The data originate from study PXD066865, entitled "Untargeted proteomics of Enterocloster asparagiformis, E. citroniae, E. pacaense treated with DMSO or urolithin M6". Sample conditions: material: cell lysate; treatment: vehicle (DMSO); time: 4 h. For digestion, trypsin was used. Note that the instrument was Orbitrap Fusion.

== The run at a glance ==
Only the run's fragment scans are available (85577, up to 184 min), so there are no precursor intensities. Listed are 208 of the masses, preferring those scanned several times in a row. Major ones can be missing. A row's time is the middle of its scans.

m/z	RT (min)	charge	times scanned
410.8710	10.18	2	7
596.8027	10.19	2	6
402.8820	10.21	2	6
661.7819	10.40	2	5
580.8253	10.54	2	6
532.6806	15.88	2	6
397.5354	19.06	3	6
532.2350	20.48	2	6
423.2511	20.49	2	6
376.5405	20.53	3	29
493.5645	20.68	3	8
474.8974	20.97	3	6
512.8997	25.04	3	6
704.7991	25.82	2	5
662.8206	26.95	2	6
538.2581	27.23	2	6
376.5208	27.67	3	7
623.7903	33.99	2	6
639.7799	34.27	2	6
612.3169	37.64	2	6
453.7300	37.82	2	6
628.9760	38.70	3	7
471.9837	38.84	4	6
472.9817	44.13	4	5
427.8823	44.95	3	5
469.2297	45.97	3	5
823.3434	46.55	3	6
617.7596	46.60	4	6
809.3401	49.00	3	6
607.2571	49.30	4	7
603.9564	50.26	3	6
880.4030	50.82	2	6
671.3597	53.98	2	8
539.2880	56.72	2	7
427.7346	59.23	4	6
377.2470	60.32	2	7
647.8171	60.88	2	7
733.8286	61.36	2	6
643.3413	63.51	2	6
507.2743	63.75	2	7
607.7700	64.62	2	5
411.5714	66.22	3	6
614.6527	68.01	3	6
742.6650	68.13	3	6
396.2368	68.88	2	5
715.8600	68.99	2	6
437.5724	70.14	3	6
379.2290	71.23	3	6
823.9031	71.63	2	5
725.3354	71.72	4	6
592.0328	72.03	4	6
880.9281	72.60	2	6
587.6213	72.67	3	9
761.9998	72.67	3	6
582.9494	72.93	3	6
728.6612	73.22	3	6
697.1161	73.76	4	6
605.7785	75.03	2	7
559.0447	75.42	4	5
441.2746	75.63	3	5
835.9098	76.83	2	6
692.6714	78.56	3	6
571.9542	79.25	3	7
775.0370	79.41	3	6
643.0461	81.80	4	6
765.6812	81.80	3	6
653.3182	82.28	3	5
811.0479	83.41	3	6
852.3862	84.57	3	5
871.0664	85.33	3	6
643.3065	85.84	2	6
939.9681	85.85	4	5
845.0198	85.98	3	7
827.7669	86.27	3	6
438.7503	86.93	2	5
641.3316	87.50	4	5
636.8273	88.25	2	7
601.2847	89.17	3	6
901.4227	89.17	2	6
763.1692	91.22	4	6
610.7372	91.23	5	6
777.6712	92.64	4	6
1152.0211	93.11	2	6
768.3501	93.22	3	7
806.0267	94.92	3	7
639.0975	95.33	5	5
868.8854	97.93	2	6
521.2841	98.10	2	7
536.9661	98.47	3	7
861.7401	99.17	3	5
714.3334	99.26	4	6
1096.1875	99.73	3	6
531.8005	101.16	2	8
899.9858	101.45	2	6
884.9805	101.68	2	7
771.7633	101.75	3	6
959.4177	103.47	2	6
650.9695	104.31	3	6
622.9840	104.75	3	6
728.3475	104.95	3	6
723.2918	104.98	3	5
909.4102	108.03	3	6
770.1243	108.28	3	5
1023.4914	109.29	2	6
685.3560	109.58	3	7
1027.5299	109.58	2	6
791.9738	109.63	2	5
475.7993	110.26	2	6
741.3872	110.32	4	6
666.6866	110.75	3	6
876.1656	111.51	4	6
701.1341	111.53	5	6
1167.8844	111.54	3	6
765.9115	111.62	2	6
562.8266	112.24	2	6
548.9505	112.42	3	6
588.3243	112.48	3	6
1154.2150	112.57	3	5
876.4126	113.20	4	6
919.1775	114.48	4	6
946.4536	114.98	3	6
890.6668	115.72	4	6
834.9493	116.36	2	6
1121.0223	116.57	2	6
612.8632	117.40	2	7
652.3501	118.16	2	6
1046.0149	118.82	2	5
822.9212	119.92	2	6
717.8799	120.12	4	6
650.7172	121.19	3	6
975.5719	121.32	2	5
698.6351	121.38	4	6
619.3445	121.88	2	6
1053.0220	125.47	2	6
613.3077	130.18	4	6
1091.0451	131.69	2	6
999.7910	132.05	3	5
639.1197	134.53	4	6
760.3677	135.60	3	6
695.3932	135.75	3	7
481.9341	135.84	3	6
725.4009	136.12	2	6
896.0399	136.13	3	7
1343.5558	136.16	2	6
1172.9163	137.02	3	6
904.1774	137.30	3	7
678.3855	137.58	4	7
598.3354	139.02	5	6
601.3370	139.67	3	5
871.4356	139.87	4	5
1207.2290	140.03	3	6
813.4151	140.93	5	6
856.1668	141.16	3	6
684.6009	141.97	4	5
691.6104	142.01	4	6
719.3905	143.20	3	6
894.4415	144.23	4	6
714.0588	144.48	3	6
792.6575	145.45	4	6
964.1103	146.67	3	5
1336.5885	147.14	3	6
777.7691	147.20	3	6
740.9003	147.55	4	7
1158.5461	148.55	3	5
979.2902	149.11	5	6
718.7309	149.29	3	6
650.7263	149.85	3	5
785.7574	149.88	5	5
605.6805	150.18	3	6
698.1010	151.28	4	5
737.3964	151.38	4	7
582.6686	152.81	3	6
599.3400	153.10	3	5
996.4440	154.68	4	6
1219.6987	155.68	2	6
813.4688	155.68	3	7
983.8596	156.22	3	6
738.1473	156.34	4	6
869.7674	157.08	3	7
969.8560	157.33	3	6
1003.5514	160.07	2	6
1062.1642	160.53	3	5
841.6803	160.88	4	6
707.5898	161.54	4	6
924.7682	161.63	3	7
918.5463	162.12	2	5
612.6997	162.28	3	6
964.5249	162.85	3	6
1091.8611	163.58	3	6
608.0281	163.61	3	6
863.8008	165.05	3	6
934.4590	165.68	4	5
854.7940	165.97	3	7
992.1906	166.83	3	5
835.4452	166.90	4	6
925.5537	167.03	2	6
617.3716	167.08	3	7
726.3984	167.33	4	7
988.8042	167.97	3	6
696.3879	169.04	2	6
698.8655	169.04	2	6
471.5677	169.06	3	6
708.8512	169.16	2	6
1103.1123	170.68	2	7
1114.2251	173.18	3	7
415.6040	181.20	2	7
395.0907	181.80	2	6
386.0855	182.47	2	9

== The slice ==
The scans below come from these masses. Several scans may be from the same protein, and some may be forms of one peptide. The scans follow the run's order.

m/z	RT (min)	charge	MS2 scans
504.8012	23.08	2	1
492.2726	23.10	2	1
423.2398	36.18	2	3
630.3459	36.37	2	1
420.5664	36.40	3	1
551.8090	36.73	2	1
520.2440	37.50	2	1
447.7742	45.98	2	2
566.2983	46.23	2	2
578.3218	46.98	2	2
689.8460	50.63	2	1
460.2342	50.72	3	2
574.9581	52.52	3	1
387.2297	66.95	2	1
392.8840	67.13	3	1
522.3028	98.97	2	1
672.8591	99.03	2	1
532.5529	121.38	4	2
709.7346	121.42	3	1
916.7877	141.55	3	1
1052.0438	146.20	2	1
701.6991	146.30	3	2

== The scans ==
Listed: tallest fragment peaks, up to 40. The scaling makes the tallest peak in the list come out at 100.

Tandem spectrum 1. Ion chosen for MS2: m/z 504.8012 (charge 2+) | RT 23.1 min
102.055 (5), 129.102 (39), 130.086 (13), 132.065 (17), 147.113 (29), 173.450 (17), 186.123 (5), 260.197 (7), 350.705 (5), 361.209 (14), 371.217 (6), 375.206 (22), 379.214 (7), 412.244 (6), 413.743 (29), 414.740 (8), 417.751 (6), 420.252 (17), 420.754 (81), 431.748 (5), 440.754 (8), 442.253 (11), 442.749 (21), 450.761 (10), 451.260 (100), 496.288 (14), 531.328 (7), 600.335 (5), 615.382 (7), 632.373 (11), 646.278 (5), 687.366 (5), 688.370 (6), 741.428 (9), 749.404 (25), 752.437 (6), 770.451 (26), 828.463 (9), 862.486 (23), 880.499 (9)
First choice: KGAHAGNLIK
ID confidence: high
Protein: Alanine--tRNA ligase (alaS, C0D0N9, [Clostridium] asparagiforme)
Identified fragments:
129.102,y1-H2O
130.086,y1-NH3
147.113,y1
186.123,b2
260.197,y2
375.206,b8^2
412.244,y8^2
431.748,b9^2
440.754,y9^2
496.288,p-NH3^2
615.382,y6
749.404,b8
752.437,y7
862.486,b9
880.499,y9

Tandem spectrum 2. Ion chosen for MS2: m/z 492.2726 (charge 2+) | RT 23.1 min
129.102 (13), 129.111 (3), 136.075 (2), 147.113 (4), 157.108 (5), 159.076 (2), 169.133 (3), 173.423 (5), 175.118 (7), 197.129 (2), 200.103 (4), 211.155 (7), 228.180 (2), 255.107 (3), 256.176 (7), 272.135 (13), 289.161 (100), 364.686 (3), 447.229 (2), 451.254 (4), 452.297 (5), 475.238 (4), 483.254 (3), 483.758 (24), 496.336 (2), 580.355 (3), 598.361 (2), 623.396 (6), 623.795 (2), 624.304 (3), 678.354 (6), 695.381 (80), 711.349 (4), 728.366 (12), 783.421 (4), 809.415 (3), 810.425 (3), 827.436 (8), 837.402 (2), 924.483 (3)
First choice: RVPVQDNR
ID confidence: high
Protein: Acetamidase/Formamidase family protein (CLOSTASPAR_06231, C0DAC8, [Clostridium] asparagiforme)
Identified fragments:
129.111,a1
157.108,y1-H2O
169.133,VP-CO internal
175.118,y1
197.129,VP internal
228.180,a2
256.176,b2
272.135,y2-NH3
289.161,y2
364.686,y6^2
452.297,b4
483.758,p-NH3^2
580.355,b5
678.354,b6-NH3
695.381,b6
728.366,y6
827.436,y7

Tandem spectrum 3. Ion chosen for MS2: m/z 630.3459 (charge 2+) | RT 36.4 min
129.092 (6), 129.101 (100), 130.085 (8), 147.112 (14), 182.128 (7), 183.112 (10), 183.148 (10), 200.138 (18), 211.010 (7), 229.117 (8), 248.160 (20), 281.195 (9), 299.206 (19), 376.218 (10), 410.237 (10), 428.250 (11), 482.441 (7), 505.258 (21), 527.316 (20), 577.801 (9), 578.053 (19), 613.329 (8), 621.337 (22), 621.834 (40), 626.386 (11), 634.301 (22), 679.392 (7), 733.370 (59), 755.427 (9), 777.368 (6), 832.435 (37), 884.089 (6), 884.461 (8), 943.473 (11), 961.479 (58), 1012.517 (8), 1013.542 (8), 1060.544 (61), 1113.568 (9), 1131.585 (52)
First choice: KAVEVVEEQTK
ID confidence: high
Protein: Alanine--tRNA ligase (alaS, C0D0N9, [Clostridium] asparagiforme)
Identified fragments:
129.101,y1-H2O
130.085,y1-NH3
147.112,y1
182.128,b2-H2O
183.112,b2-NH3
200.138,b2
229.117,VE internal
248.160,y2
281.195,b3-H2O
299.206,b3
376.218,y3
410.237,b4-H2O
428.250,b4
505.258,y4
527.316,b5
621.337,p-H2O^2
621.834,p-NH3^2
626.386,b6
634.301,y5
733.370,y6
755.427,b7
832.435,y7
884.461,b8
943.473,y8-H2O
961.479,y8
1012.517,b9
1060.544,y9
1113.568,b10
1131.585,y10

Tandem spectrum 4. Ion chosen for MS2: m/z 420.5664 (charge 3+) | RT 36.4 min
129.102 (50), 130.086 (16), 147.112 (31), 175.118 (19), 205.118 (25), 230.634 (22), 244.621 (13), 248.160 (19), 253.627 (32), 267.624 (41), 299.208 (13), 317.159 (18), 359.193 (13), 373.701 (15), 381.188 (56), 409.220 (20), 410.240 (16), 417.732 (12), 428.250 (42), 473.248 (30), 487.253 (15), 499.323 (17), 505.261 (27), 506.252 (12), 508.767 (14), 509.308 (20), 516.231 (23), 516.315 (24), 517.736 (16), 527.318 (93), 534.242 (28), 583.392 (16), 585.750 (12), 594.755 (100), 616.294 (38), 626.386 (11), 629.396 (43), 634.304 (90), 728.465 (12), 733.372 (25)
The same neutral mass as scan 3, in a different charge state and at about the same time. Recurring here: that scan's b4, b5, b6, y1, y2, y4, y5 and y6.
First choice: KAVEVVEEQTK
ID confidence: high
Protein: Alanine--tRNA ligase (alaS, C0D0N9, [Clostridium] asparagiforme)
Identified fragments:
129.102,y1-H2O
130.086,y1-NH3
147.112,y1
244.621,y4-NH3^2
248.160,y2
299.208,b3
359.193,y3-NH3
410.240,b4-H2O
428.250,b4
487.253,y4-H2O
499.323,a5
505.261,y4
509.308,b5-H2O
527.318,b5
616.294,y5-H2O
626.386,b6
634.304,y5
733.372,y6
Further peaks fit a co-eluting peptide: HTASHVLAQAVK (3+, m/z 421.24): y5 516.315, b5 534.242, y6 629.396, y7 728.465

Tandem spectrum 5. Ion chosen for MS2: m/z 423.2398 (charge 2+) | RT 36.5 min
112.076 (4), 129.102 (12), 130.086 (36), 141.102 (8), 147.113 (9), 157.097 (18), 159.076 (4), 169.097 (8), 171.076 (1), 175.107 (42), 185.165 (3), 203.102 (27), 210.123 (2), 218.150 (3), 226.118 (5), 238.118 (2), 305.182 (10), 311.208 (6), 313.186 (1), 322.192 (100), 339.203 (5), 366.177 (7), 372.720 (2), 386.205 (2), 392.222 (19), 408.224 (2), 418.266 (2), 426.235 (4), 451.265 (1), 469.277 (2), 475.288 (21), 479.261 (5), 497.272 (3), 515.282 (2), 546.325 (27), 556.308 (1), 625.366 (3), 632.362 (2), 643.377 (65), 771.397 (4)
First choice: TTPAGLSAK
ID confidence: high
Protein: Alanine--tRNA ligase (alaS, C0D0N9, [Clostridium] asparagiforme)
Identified fragments:
129.102,y1-H2O
130.086,y1-NH3
141.102,PA-CO internal
147.113,y1
159.076,SA internal
169.097,PA internal
175.107,a2
203.102,b2
218.150,y2
226.118,PAG internal
305.182,y3
313.186,y7-H2O^2
322.192,y7^2
339.203,PAGL internal
372.720,y8^2
418.266,y4
426.235,PAGLS internal
475.288,y5
497.272,PAGLSA internal
546.325,y6
625.366,y7-H2O
643.377,y7

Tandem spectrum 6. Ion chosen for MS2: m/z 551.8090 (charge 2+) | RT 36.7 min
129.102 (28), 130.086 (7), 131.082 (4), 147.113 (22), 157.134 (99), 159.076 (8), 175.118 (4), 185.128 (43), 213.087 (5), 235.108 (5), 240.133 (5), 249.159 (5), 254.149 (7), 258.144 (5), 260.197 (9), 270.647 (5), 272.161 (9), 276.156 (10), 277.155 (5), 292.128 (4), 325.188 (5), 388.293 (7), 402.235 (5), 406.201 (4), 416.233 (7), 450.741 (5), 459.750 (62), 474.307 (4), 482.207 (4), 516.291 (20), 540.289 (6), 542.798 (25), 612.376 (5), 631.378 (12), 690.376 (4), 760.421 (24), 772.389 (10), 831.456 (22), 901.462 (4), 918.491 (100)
First choice: ALSAENEKLK
ID confidence: high
Protein: Alanine--tRNA ligase (alaS, C0D0N9, [Clostridium] asparagiforme)
Identified fragments:
129.102,y1-H2O
130.086,y1-NH3
131.082,SA-CO internal
147.113,y1
157.134,a2
159.076,SA internal
185.128,b2
240.133,EK-H2O internal
254.149,b3-H2O
258.144,EK internal
260.197,y2
272.161,b3
325.188,b4-H2O
388.293,y3
416.233,y7^2
450.741,y8-H2O^2
459.750,y8^2
516.291,y9^2
631.378,y5
760.421,y6
831.456,y7
901.462,y8-NH3
918.491,y8

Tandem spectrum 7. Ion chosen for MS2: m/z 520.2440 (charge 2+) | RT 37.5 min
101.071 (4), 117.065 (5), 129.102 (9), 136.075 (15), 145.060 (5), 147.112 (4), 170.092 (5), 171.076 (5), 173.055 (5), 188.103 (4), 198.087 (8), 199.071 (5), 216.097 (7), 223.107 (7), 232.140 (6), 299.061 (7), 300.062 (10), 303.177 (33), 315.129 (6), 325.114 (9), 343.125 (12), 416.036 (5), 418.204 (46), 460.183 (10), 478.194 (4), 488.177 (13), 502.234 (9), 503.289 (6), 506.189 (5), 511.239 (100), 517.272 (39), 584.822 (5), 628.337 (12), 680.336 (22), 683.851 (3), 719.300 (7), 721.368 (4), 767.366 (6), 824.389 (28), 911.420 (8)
First choice: QSGSYVDAGR
ID confidence: high
Protein: Alanine--tRNA ligase (alaS, C0D0N9, [Clostridium] asparagiforme)
Identified fragments:
101.071,a1
117.065,SG-CO internal
136.075,imm(Y)
145.060,SG internal
188.103,a2
198.087,b2-H2O
199.071,b2-NH3
216.097,b2
232.140,y2
303.177,y3
343.125,b4-NH3
418.204,y4
506.189,b5-NH3
511.239,p-H2O^2
517.272,y5
680.336,y6
719.300,b7-H2O
767.366,y7
824.389,y8
911.420,y9

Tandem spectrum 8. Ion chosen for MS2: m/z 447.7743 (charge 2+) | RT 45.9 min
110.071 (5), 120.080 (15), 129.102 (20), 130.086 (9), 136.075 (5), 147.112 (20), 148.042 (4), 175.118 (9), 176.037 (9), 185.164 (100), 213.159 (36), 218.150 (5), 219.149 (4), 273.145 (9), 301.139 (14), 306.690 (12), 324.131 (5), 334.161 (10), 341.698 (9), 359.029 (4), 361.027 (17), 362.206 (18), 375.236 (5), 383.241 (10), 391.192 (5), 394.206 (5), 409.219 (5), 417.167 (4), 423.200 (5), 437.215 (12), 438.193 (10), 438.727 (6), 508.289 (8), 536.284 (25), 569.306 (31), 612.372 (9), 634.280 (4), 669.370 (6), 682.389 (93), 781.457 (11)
First choice: LVLGEHVK
ID confidence: high
Protein: Alanine--tRNA ligase (alaS, C0D0N9, [Clostridium] asparagiforme)
Identified fragments:
110.071,imm(H)
129.102,y1-H2O
130.086,y1-NH3
147.112,y1
185.164,a2
213.159,b2
324.131,GEH internal
341.698,y6^2
383.241,y3
423.200,GEHV internal
437.215,LGEH internal
569.306,y5
682.389,y6
781.457,y7

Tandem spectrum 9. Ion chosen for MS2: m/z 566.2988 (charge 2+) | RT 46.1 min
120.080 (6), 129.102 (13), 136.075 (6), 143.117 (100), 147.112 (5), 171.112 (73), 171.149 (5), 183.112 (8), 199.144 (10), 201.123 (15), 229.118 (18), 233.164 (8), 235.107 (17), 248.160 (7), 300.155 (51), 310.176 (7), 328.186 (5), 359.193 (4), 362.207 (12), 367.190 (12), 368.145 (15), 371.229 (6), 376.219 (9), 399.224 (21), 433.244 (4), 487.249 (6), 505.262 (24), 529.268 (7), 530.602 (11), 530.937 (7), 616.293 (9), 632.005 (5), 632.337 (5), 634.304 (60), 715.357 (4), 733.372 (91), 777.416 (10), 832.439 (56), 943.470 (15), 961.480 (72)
Relative to scan 3, this peptide measures about 128.09 Da lighter. Recurring here: that scan's y1, y2, y3, y4, y5, y6, y7 and y8. Shifted by that mass: scan 3's b3 to 171.112 (b2 here), b4 to 300.155 (b3 here), b5 to 399.224 (b4 here).
First choice: AVEVVEEQTK
ID confidence: high
Protein: Alanine--tRNA ligase (alaS, C0D0N9, [Clostridium] asparagiforme)
Identified fragments:
129.102,y1-H2O
143.117,a2
147.112,y1
171.112,b2
171.149,VV-CO internal
199.144,VV internal
201.123,VE-CO internal
229.118,VE internal
248.160,y2
300.155,b3
310.176,VEV-H2O internal
328.186,VEV internal
359.193,y3-NH3
367.190,y6^2
371.229,a4
376.219,y3
399.224,b4
487.249,y4-H2O
505.262,y4
616.293,y5-H2O
634.304,y5
715.357,y6-H2O
733.372,y6
832.439,y7
943.470,y8-H2O
961.480,y8

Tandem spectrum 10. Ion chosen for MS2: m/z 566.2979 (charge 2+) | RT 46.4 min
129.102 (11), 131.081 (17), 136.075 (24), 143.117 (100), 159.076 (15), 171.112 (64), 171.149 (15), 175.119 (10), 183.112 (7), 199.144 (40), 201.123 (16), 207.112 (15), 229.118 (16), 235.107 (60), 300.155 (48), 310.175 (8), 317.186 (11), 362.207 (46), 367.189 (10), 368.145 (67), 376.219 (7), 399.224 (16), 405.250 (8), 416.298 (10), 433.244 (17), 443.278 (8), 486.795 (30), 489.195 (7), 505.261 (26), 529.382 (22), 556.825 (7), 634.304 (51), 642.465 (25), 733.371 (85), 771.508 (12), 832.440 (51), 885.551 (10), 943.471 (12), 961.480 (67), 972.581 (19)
The same precursor as scan 9 and at about the same time. Shared peaks include that scan's b4, y3, y4, y5, y6, y6^2, y7 and y8.
First choice: AVEVVEEQTK
ID confidence: high
Protein: Alanine--tRNA ligase (alaS, C0D0N9, [Clostridium] asparagiforme)
Identified fragments:
129.102,y1-H2O
143.117,a2
171.112,b2
171.149,VV-CO internal
199.144,VV internal
201.123,VE-CO internal
229.118,VE internal
300.155,b3
367.189,y6^2
376.219,y3
399.224,b4
505.261,y4
634.304,y5
733.371,y6
832.440,y7
943.471,y8-H2O
961.480,y8
Further peaks fit a co-eluting peptide: SASNEIIIKR (2+, m/z 565.83): b2 159.076, y1 175.119, y3 416.298, b5 489.195, y4 529.382, y5 642.465, y6 771.508, y7 885.551, y8 972.581

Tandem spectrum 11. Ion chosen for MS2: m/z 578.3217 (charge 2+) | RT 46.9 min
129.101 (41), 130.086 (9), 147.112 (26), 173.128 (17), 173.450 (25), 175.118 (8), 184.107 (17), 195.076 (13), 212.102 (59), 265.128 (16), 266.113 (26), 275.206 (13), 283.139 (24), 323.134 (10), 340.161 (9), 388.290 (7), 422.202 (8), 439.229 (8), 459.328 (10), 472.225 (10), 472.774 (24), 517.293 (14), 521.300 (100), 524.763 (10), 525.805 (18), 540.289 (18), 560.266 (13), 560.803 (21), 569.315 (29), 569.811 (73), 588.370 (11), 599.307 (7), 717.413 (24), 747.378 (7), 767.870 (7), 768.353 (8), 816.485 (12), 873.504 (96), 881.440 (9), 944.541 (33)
First choice: NPAGVEEALKK
ID confidence: high
Protein: Alanine--tRNA ligase (alaS, C0D0N9, [Clostridium] asparagiforme)
Identified fragments:
129.101,y1-H2O
130.086,y1-NH3
147.112,y1
184.107,a2
195.076,b2-NH3
212.102,b2
265.128,b3-H2O
266.113,b3-NH3
275.206,y2
283.139,b3
323.134,b4-NH3
340.161,b4
388.290,y3
422.202,b5-NH3
439.229,b5
459.328,y4
472.774,y9^2
521.300,y10^2
569.315,p-H2O^2
569.811,p-NH3^2
588.370,y5
717.413,y6
768.353,b8
816.485,y7
873.504,y8
881.440,b9
944.541,y9

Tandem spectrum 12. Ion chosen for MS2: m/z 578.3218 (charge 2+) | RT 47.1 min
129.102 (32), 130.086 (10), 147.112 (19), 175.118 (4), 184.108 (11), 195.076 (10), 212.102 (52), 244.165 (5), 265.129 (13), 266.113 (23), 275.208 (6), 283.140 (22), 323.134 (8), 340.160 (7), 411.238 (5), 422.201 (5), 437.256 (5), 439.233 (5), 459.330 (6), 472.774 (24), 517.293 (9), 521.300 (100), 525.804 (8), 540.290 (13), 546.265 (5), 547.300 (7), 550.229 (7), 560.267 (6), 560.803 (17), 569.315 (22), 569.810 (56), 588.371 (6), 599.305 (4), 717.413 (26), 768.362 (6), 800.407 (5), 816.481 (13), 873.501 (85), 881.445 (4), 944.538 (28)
Same precursor as scan 11 and at about the same time. Recurring here: scan 11's y4, y5, y6, y7, y8, y9, y9^2 and y10^2.
First choice: NPAGVEEALKK
ID confidence: high
Protein: Alanine--tRNA ligase (alaS, C0D0N9, [Clostridium] asparagiforme)
Identified fragments:
129.102,y1-H2O
130.086,y1-NH3
147.112,y1
184.108,a2
195.076,b2-NH3
212.102,b2
265.129,b3-H2O
266.113,b3-NH3
275.208,y2
283.140,b3
323.134,b4-NH3
340.160,b4
411.238,a5
422.201,b5-NH3
437.256,y8^2
439.233,b5
459.330,y4
472.774,y9^2
521.300,y10^2
569.315,p-H2O^2
569.810,p-NH3^2
588.371,y5
717.413,y6
816.481,y7
873.501,y8
881.445,b9
944.538,y9

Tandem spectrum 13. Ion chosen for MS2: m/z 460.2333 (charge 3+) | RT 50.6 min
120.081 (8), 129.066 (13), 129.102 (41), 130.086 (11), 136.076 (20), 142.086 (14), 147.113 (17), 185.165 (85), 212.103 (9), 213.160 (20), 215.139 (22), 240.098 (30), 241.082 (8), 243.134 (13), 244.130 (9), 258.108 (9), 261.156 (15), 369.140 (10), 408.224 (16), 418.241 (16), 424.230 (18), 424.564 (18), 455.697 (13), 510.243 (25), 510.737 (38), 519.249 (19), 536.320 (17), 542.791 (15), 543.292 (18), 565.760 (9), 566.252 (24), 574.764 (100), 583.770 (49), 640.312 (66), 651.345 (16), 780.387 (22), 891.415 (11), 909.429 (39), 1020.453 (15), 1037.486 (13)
First choice: VLEQEEDKFNK
ID confidence: high
Protein: Alanine--tRNA ligase (alaS, C0D0N9, [Clostridium] asparagiforme)
Identified fragments:
120.081,imm(F)
129.102,y1-H2O
130.086,y1-NH3
147.113,y1
185.165,a2
213.160,b2
215.139,LE-CO internal
240.098,EQ-H2O internal
243.134,LE internal
244.130,y2-NH3
258.108,EQ internal
261.156,y2
408.224,y3
510.243,y8-H2O^2
510.737,y8-NH3^2
519.249,y8^2
536.320,y4
574.764,y9-H2O^2
583.770,y9^2
640.312,y10^2
651.345,y5
780.387,y6
891.415,y7-H2O
909.429,y7
1020.453,y8-NH3
1037.486,y8

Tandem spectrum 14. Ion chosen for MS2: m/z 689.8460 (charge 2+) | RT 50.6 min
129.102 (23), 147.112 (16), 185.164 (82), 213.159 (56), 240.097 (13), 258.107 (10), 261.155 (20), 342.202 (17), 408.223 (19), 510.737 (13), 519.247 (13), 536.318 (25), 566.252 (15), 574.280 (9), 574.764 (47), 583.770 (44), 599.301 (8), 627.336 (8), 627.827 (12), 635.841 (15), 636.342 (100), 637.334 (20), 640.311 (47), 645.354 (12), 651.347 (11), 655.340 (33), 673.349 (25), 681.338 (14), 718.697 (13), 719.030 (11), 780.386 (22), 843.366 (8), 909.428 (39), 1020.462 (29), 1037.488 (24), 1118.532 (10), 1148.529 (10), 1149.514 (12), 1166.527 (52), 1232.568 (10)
The same neutral mass as scan 13, at another charge and at about the same time. Shared peaks include scan 13's y4, y5, y6, y7, y8, y8^2, y9^2 and y10^2.
First choice: VLEQEEDKFNK
ID confidence: high
Protein: Alanine--tRNA ligase (alaS, C0D0N9, [Clostridium] asparagiforme)
Identified fragments:
129.102,y1-H2O
147.112,y1
185.164,a2
213.159,b2
240.097,EQ-H2O internal
258.107,EQ internal
261.155,y2
342.202,b3
408.223,y3
510.737,y8-NH3^2
519.247,y8^2
536.318,y4
574.764,y9-H2O^2
583.770,y9^2
599.301,b5
640.311,y10^2
651.347,y5
681.338,p-NH3^2
780.386,y6
843.366,b7
909.428,y7
1020.462,y8-NH3
1037.488,y8
1118.532,b9
1148.529,y9-H2O
1166.527,y9
1232.568,b10

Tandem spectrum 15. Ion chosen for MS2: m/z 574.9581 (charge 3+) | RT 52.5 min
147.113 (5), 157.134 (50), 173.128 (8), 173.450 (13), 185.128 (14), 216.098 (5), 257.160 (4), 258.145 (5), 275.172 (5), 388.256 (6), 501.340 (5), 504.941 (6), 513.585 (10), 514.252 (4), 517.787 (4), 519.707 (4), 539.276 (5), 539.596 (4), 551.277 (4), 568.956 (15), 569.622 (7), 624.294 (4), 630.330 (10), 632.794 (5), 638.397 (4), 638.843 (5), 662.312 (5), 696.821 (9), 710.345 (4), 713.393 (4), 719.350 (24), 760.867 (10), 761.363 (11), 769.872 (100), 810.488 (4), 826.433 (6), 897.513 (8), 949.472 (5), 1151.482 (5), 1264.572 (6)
First choice: ALTC[+58.0055]QNHSATHLLQK
ID confidence: fairly high
Protein: Alanine--tRNA ligase (alaS, C0D0N9, [Clostridium] asparagiforme)
Identified fragments:
147.113,y1
157.134,a2
185.128,b2
257.160,y2-H2O
258.145,y2-NH3
275.172,y2
388.256,y3
501.340,y4
513.585,y13^3
517.787,y9^2
551.277,y14^3
568.956,p-H2O^3
630.330,y11-NH3^2
638.397,y5
638.843,y11^2
710.345,y12-H2O^2
719.350,y12^2
760.867,y13-H2O^2
761.363,y13-NH3^2
769.872,y13^2
810.488,y7
897.513,y8

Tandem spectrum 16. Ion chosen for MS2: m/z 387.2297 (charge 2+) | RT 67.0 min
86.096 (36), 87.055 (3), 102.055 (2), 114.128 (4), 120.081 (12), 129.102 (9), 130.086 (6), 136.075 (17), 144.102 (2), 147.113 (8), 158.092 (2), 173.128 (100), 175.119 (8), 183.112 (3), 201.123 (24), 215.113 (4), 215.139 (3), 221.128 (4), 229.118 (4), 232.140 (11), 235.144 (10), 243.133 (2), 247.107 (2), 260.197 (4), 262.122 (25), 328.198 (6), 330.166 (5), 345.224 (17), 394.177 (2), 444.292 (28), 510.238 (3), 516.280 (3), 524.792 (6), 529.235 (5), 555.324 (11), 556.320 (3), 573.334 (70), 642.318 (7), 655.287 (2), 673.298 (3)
First choice: SLEVLGR
ID confidence: high
Protein: Nickel import system ATP-binding protein NikD (CLOSTASPAR_05207, C0D7G0, [Clostridium] asparagiforme)
Identified fragments:
86.096,imm(L/I)
102.055,imm(E)
158.092,y1-NH3
173.128,a2
175.119,y1
183.112,b2-H2O
201.123,b2
215.113,y2-NH3
215.139,LE-CO internal
229.118,EV internal
232.140,y2
243.133,LE internal
328.198,y3-NH3
330.166,b3
345.224,y3
444.292,y4
555.324,y5-H2O
573.334,y5

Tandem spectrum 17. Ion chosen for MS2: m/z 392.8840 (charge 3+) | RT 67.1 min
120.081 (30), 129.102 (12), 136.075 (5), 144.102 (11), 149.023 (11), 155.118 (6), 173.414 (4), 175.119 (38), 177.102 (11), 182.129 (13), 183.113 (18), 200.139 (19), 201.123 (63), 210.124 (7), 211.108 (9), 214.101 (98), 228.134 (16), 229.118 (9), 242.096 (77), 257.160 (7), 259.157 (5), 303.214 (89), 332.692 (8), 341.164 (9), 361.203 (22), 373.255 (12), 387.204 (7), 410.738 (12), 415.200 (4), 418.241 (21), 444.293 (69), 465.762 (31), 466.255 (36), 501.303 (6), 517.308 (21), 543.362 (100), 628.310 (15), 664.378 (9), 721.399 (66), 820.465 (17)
First choice: VAVGADFSAIAR
ID confidence: low
Protein: Sugar-phosphate isomerase, RpiB/LacA/LacB family (CLOSTASPAR_01118, C0CVW4, [Clostridium] asparagiforme), if the peptide is right
Identified fragments:
120.081,imm(F)
175.119,y1
259.157,y5^2
332.692,y6^2
387.204,p-NH3^3
517.308,y5
664.378,y6

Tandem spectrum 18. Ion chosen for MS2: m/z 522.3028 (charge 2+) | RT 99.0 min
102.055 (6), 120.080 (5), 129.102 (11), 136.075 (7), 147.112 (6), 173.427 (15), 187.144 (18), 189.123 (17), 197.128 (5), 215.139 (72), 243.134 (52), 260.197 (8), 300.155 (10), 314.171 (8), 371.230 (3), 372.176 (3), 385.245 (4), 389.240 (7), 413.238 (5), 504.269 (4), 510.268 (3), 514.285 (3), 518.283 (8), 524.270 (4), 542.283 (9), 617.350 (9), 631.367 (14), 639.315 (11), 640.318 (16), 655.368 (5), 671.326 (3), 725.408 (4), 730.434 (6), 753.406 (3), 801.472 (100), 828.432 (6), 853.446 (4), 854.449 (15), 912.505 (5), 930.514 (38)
First choice: IEGLLEEIK
ID confidence: medium
Runners-up: IEALLDEIK [very low]
Another sequence also explains some of the peaks.
Protein: Alanine--tRNA ligase (alaS, C0D0N9, [Clostridium] asparagiforme), if the peptide is right
Identified fragments, assuming the first:
102.055,imm(E)
129.102,y1-H2O
147.112,y1
215.139,a2
243.134,b2
260.197,y2
300.155,b3
371.230,y3-H2O
372.176,LEE internal
385.245,a4
389.240,y3
413.238,b4
518.283,y4
631.367,y5
655.368,b6
801.472,y7
912.505,y8-H2O
930.514,y8

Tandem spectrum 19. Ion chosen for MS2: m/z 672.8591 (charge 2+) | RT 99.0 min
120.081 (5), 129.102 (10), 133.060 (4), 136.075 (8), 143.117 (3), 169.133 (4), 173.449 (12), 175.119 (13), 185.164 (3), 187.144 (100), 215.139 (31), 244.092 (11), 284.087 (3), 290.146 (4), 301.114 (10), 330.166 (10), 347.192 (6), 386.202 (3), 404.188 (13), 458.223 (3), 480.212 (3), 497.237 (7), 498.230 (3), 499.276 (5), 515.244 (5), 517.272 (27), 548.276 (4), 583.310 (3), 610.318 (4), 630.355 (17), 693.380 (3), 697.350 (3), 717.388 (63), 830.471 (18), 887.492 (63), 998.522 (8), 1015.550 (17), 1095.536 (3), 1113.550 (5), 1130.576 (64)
First choice: TIDQGLSILNDR
ID confidence: high
Protein: Alanine--tRNA ligase (alaS, C0D0N9, [Clostridium] asparagiforme)
Identified fragments:
175.119,y1
187.144,a2
215.139,b2
244.092,DQ internal
290.146,y2
301.114,DQG internal
330.166,b3
386.202,QGLS internal
404.188,y3
458.223,b4
497.237,b5-H2O
499.276,y9-H2O^2
515.244,b5
517.272,y4
610.318,b6-H2O
630.355,y5
697.350,b7-H2O
717.388,y6
830.471,y7
887.492,y8
998.522,y9-NH3
1015.550,y9
1113.550,y10-NH3
1130.576,y10

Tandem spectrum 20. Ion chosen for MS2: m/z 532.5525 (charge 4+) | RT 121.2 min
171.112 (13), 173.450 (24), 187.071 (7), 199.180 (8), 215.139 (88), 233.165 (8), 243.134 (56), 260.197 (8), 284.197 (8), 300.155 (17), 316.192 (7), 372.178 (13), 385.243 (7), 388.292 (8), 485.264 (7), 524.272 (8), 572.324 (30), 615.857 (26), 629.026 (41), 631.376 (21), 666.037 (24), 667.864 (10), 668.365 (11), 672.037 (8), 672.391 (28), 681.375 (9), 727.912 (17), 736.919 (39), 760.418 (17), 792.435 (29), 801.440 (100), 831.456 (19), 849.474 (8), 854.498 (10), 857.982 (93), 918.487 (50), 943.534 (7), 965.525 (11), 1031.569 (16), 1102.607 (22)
Against scan 6, this peptide measures about 1024.58 Da heavier. Recurring here: scan 6's y2, y3, y5, y6, y7 and y8.
First choice: IEGLLEEIKALSAENEKLK
ID confidence: high
Protein: Alanine--tRNA ligase (alaS, C0D0N9, [Clostridium] asparagiforme)
Identified fragments:
171.112,GL internal
187.071,EG internal
215.139,a2
243.134,b2
260.197,y2
284.197,GLL internal
300.155,b3
316.192,y5^2
372.178,LEE internal
388.292,y3
572.324,y15^3
615.857,y11^2
629.026,y17^3
631.376,y5
672.037,y18^3
672.391,y12^2
727.912,y13-H2O^2
736.919,y13^2
760.418,y6
792.435,y14-H2O^2
801.440,y14^2
831.456,y7
849.474,y15-NH3^2
857.982,y15^2
918.487,y8
1031.569,y9
1102.607,y10

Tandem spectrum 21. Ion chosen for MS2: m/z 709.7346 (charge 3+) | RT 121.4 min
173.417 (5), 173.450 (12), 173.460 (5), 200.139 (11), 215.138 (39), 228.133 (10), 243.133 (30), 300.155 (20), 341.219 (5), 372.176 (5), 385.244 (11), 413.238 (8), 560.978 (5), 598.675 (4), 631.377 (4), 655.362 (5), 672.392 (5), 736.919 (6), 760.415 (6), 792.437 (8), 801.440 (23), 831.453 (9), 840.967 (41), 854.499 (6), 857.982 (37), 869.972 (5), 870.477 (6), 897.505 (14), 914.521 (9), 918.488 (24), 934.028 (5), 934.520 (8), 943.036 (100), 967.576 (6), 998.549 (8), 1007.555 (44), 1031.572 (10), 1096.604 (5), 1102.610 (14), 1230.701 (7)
The same neutral mass as scan 20, at another charge and at about the same time. Recurring here: that scan's y7, y8, y9, y10, y12^2, y13^2, y14^2 and y15^2.
First choice: IEGLLEEIKALSAENEKLK
ID confidence: high
Protein: Alanine--tRNA ligase (alaS, C0D0N9, [Clostridium] asparagiforme)
Identified fragments:
200.139,KA internal
215.138,a2
243.133,b2
300.155,b3
372.176,LEE internal
385.244,a4
413.238,b4
631.377,y5
655.362,b6
672.392,y12^2
736.919,y13^2
760.415,y6
792.437,y14-H2O^2
801.440,y14^2
831.453,y7
857.982,y15^2
914.521,y16^2
918.488,y8
934.028,y17-H2O^2
943.036,y17^2
998.549,y18-H2O^2
1007.555,y18^2
1031.572,y9
1102.610,y10
1230.701,y11

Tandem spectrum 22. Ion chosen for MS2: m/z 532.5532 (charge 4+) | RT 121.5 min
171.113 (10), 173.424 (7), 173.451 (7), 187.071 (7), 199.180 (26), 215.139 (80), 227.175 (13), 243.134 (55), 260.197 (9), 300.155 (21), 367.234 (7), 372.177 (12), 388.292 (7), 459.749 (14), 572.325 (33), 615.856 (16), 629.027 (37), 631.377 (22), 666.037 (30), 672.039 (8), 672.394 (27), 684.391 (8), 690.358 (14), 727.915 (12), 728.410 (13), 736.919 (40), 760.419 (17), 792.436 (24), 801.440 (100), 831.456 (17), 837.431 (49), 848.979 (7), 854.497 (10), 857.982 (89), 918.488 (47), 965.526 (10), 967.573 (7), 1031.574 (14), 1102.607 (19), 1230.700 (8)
The same neutral mass as scan 21, in a different charge state and at about the same time. The peaks in common include scan 21's y8, y9, y10, y11, y12^2, y13^2, y14^2 and y15^2.
First choice: IEGLLEEIKALSAENEKLK
ID confidence: high
Protein: Alanine--tRNA ligase (alaS, C0D0N9, [Clostridium] asparagiforme)
Identified fragments:
171.113,GL internal
187.071,EG internal
199.180,LL-CO internal
215.139,a2
227.175,LL internal
243.134,b2
260.197,y2
300.155,b3
372.177,LEE internal
388.292,y3
459.749,y8^2
572.325,y15^3
615.856,y11^2
629.027,y17^3
631.377,y5
672.039,y18^3
672.394,y12^2
684.391,b13^2
727.915,y13-H2O^2
728.410,y13-NH3^2
736.919,y13^2
760.419,y6
792.436,y14-H2O^2
801.440,y14^2
831.456,y7
848.979,y15-H2O^2
857.982,y15^2
918.488,y8
1031.574,y9
1102.607,y10
1230.700,y11

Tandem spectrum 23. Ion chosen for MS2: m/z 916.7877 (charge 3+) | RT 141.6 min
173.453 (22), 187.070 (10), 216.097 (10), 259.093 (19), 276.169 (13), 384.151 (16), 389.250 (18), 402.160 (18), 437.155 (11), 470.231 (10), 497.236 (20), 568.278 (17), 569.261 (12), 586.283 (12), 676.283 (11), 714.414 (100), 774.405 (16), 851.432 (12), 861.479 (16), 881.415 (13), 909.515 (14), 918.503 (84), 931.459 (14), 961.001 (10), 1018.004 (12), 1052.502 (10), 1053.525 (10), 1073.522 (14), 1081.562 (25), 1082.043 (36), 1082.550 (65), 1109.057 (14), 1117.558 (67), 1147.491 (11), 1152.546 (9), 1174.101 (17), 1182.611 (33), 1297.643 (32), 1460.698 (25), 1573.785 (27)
First choice: GENTLAGADAFKLYDTYGFPLDLTR
ID confidence: high
Protein: Alanine--tRNA ligase (alaS, C0D0N9, [Clostridium] asparagiforme)
Identified fragments:
187.070,b2
216.097,NT internal
276.169,y2
384.151,b4-H2O
389.250,y3
402.160,b4
497.236,b5-H2O
568.278,b6-H2O
569.261,b6-NH3
586.283,b6
714.414,y6
851.432,y14^2
861.479,y7
918.503,y8
1018.004,y17^2
1053.525,y18^2
1073.522,y19-NH3^2
1081.562,y9
1082.043,y19^2
1082.550,y19^2 isotope
1109.057,y20-NH3^2
1117.558,y20^2
1174.101,y21^2
1182.611,y10
1297.643,y11
1460.698,y12
1573.785,y13

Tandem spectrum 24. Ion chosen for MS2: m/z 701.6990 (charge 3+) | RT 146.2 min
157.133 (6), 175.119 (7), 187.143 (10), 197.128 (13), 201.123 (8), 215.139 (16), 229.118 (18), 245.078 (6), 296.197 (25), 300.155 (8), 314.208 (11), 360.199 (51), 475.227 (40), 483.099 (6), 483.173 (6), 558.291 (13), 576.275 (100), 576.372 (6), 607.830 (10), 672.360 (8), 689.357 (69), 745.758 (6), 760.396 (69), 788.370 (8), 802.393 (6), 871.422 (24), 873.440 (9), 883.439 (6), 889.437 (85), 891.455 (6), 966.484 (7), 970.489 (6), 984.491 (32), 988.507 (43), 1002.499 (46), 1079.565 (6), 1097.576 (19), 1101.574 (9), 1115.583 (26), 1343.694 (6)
First choice: ITVLTTEDEIVEALTDGQR
ID confidence: high
Protein: Alanine--tRNA ligase (alaS, C0D0N9, [Clostridium] asparagiforme)
Identified fragments:
175.119,y1
187.143,a2
197.128,b2-H2O
201.123,TV internal
215.139,b2
229.118,VE internal
245.078,ED internal
296.197,b3-H2O
300.155,VEA internal
314.208,b3
360.199,y3
475.227,y4
576.275,y5
689.357,y6
760.396,y7
871.422,y8-H2O
889.437,y8
970.489,y9-H2O
984.491,b9-H2O
988.507,y9
1002.499,b9
1097.576,b10-H2O
1115.583,b10
1343.694,b12

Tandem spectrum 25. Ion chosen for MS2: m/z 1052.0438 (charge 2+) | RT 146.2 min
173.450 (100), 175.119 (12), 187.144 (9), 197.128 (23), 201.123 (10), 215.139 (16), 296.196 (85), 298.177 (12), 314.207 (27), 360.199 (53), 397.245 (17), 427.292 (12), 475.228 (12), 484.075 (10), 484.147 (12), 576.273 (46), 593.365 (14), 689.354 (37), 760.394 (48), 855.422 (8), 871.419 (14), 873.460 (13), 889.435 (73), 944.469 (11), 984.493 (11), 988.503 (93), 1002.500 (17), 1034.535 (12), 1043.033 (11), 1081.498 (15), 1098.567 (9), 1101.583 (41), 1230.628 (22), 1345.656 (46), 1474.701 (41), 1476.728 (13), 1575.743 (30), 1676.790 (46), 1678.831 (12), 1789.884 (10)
Same neutral mass as scan 24, at another charge and at about the same time. Shared peaks include scan 24's y1, y3, y4, y5, y6, y7, y8 and y9.
First choice: ITVLTTEDEIVEALTDGQR
ID confidence: high
Protein: Alanine--tRNA ligase (alaS, C0D0N9, [Clostridium] asparagiforme)
Identified fragments:
175.119,y1
187.144,a2
197.128,b2-H2O
201.123,TV internal
215.139,b2
296.196,b3-H2O
314.207,b3
360.199,y3
427.292,b4
475.228,y4
576.273,y5
689.354,y6
760.394,y7
871.419,y8-H2O
873.460,b8
889.435,y8
984.493,b9-H2O
988.503,y9
1002.500,b9
1043.033,p-H2O^2
1101.583,y10
1230.628,y11
1345.656,y12
1474.701,y13
1575.743,y14
1676.790,y15
1789.884,y16

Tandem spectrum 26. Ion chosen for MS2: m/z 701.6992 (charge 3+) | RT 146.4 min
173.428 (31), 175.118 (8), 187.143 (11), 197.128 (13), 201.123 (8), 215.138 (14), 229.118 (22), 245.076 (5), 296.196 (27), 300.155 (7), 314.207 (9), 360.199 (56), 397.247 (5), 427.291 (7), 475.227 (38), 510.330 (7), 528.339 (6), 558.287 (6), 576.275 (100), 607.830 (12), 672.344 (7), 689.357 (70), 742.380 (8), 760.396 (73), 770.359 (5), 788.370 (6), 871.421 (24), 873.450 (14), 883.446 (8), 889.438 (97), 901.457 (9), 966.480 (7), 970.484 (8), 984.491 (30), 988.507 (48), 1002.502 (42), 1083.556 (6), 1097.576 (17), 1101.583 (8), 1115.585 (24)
Same precursor as scan 24 and at about the same time. Recurring here: scan 24's y1, y3, y4, y5, y6, y7, y8 and y9.
First choice: ITVLTTEDEIVEALTDGQR
ID confidence: high
Protein: Alanine--tRNA ligase (alaS, C0D0N9, [Clostridium] asparagiforme)
Identified fragments:
175.118,y1
187.143,a2
197.128,b2-H2O
201.123,TV internal
215.138,b2
229.118,VE internal
245.076,ED internal
296.196,b3-H2O
300.155,VEA internal
314.207,b3
360.199,y3
427.291,b4
475.227,y4
510.330,b5-H2O
528.339,b5
576.275,y5
689.357,y6
742.380,y7-H2O
760.396,y7
788.370,y14^2
871.421,y8-H2O
873.450,b8
889.438,y8
970.484,y9-H2O
984.491,b9-H2O
988.507,y9
1002.502,b9
1097.576,b10-H2O
1101.583,y10
1115.585,b10

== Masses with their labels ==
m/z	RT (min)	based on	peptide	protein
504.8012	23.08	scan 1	KGAHAGNLIK	alaS
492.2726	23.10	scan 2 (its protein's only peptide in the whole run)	RVPVQDNR	Acetamidase/Formamidase family protein (C0DAC8) (rests on one peptide)
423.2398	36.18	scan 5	TTPAGLSAK	alaS
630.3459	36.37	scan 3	KAVEVVEEQTK	alaS
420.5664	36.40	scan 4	KAVEVVEEQTK	alaS
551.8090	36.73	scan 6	ALSAENEKLK	alaS
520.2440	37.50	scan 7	QSGSYVDAGR	alaS
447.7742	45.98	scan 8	LVLGEHVK	alaS
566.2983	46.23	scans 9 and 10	AVEVVEEQTK	alaS
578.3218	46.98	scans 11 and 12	NPAGVEEALKK	alaS
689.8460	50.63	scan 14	VLEQEEDKFNK	alaS
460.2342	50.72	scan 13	VLEQEEDKFNK	alaS
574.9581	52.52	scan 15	ALTC[+58.0055]QNHSATHLLQK	alaS
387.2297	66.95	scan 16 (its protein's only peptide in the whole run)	SLEVLGR	Nickel import system ATP-binding protein NikD (C0D7G0) (rests on one peptide)
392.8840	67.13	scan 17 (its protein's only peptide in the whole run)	VAVGADFSAIAR (uncertain)	Sugar-phosphate isomerase, RpiB/LacA/LacB family (C0CVW4), if the peptide is right (rests on one peptide)
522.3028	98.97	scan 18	IEGLLEEIK (uncertain)	alaS, if the peptide is right
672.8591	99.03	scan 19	TIDQGLSILNDR	alaS
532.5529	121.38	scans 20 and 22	IEGLLEEIKALSAENEKLK	alaS
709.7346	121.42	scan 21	IEGLLEEIKALSAENEKLK	alaS
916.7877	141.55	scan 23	GENTLAGADAFKLYDTYGFPLDLTR	alaS
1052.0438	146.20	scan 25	ITVLTTEDEIVEALTDGQR	alaS
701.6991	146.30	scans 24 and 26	ITVLTTEDEIVEALTDGQR	alaS

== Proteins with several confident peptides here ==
- Scans 1, 3, 4, 5, 6, 7, 8, 9, 10, 11, 12, 13, 14, 15, 19, 20, 21, 22, 23, 24, 25 and 26: 14 peptides of Alanine--tRNA ligase (alaS, C0D0N9, [Clostridium] asparagiforme). These scans cover residues 359-381, 389-413, 479-497, 568-582, 586-603, 733-760, 835-844 and 867-887 of its 887 residues. Scan 18 may belong here too.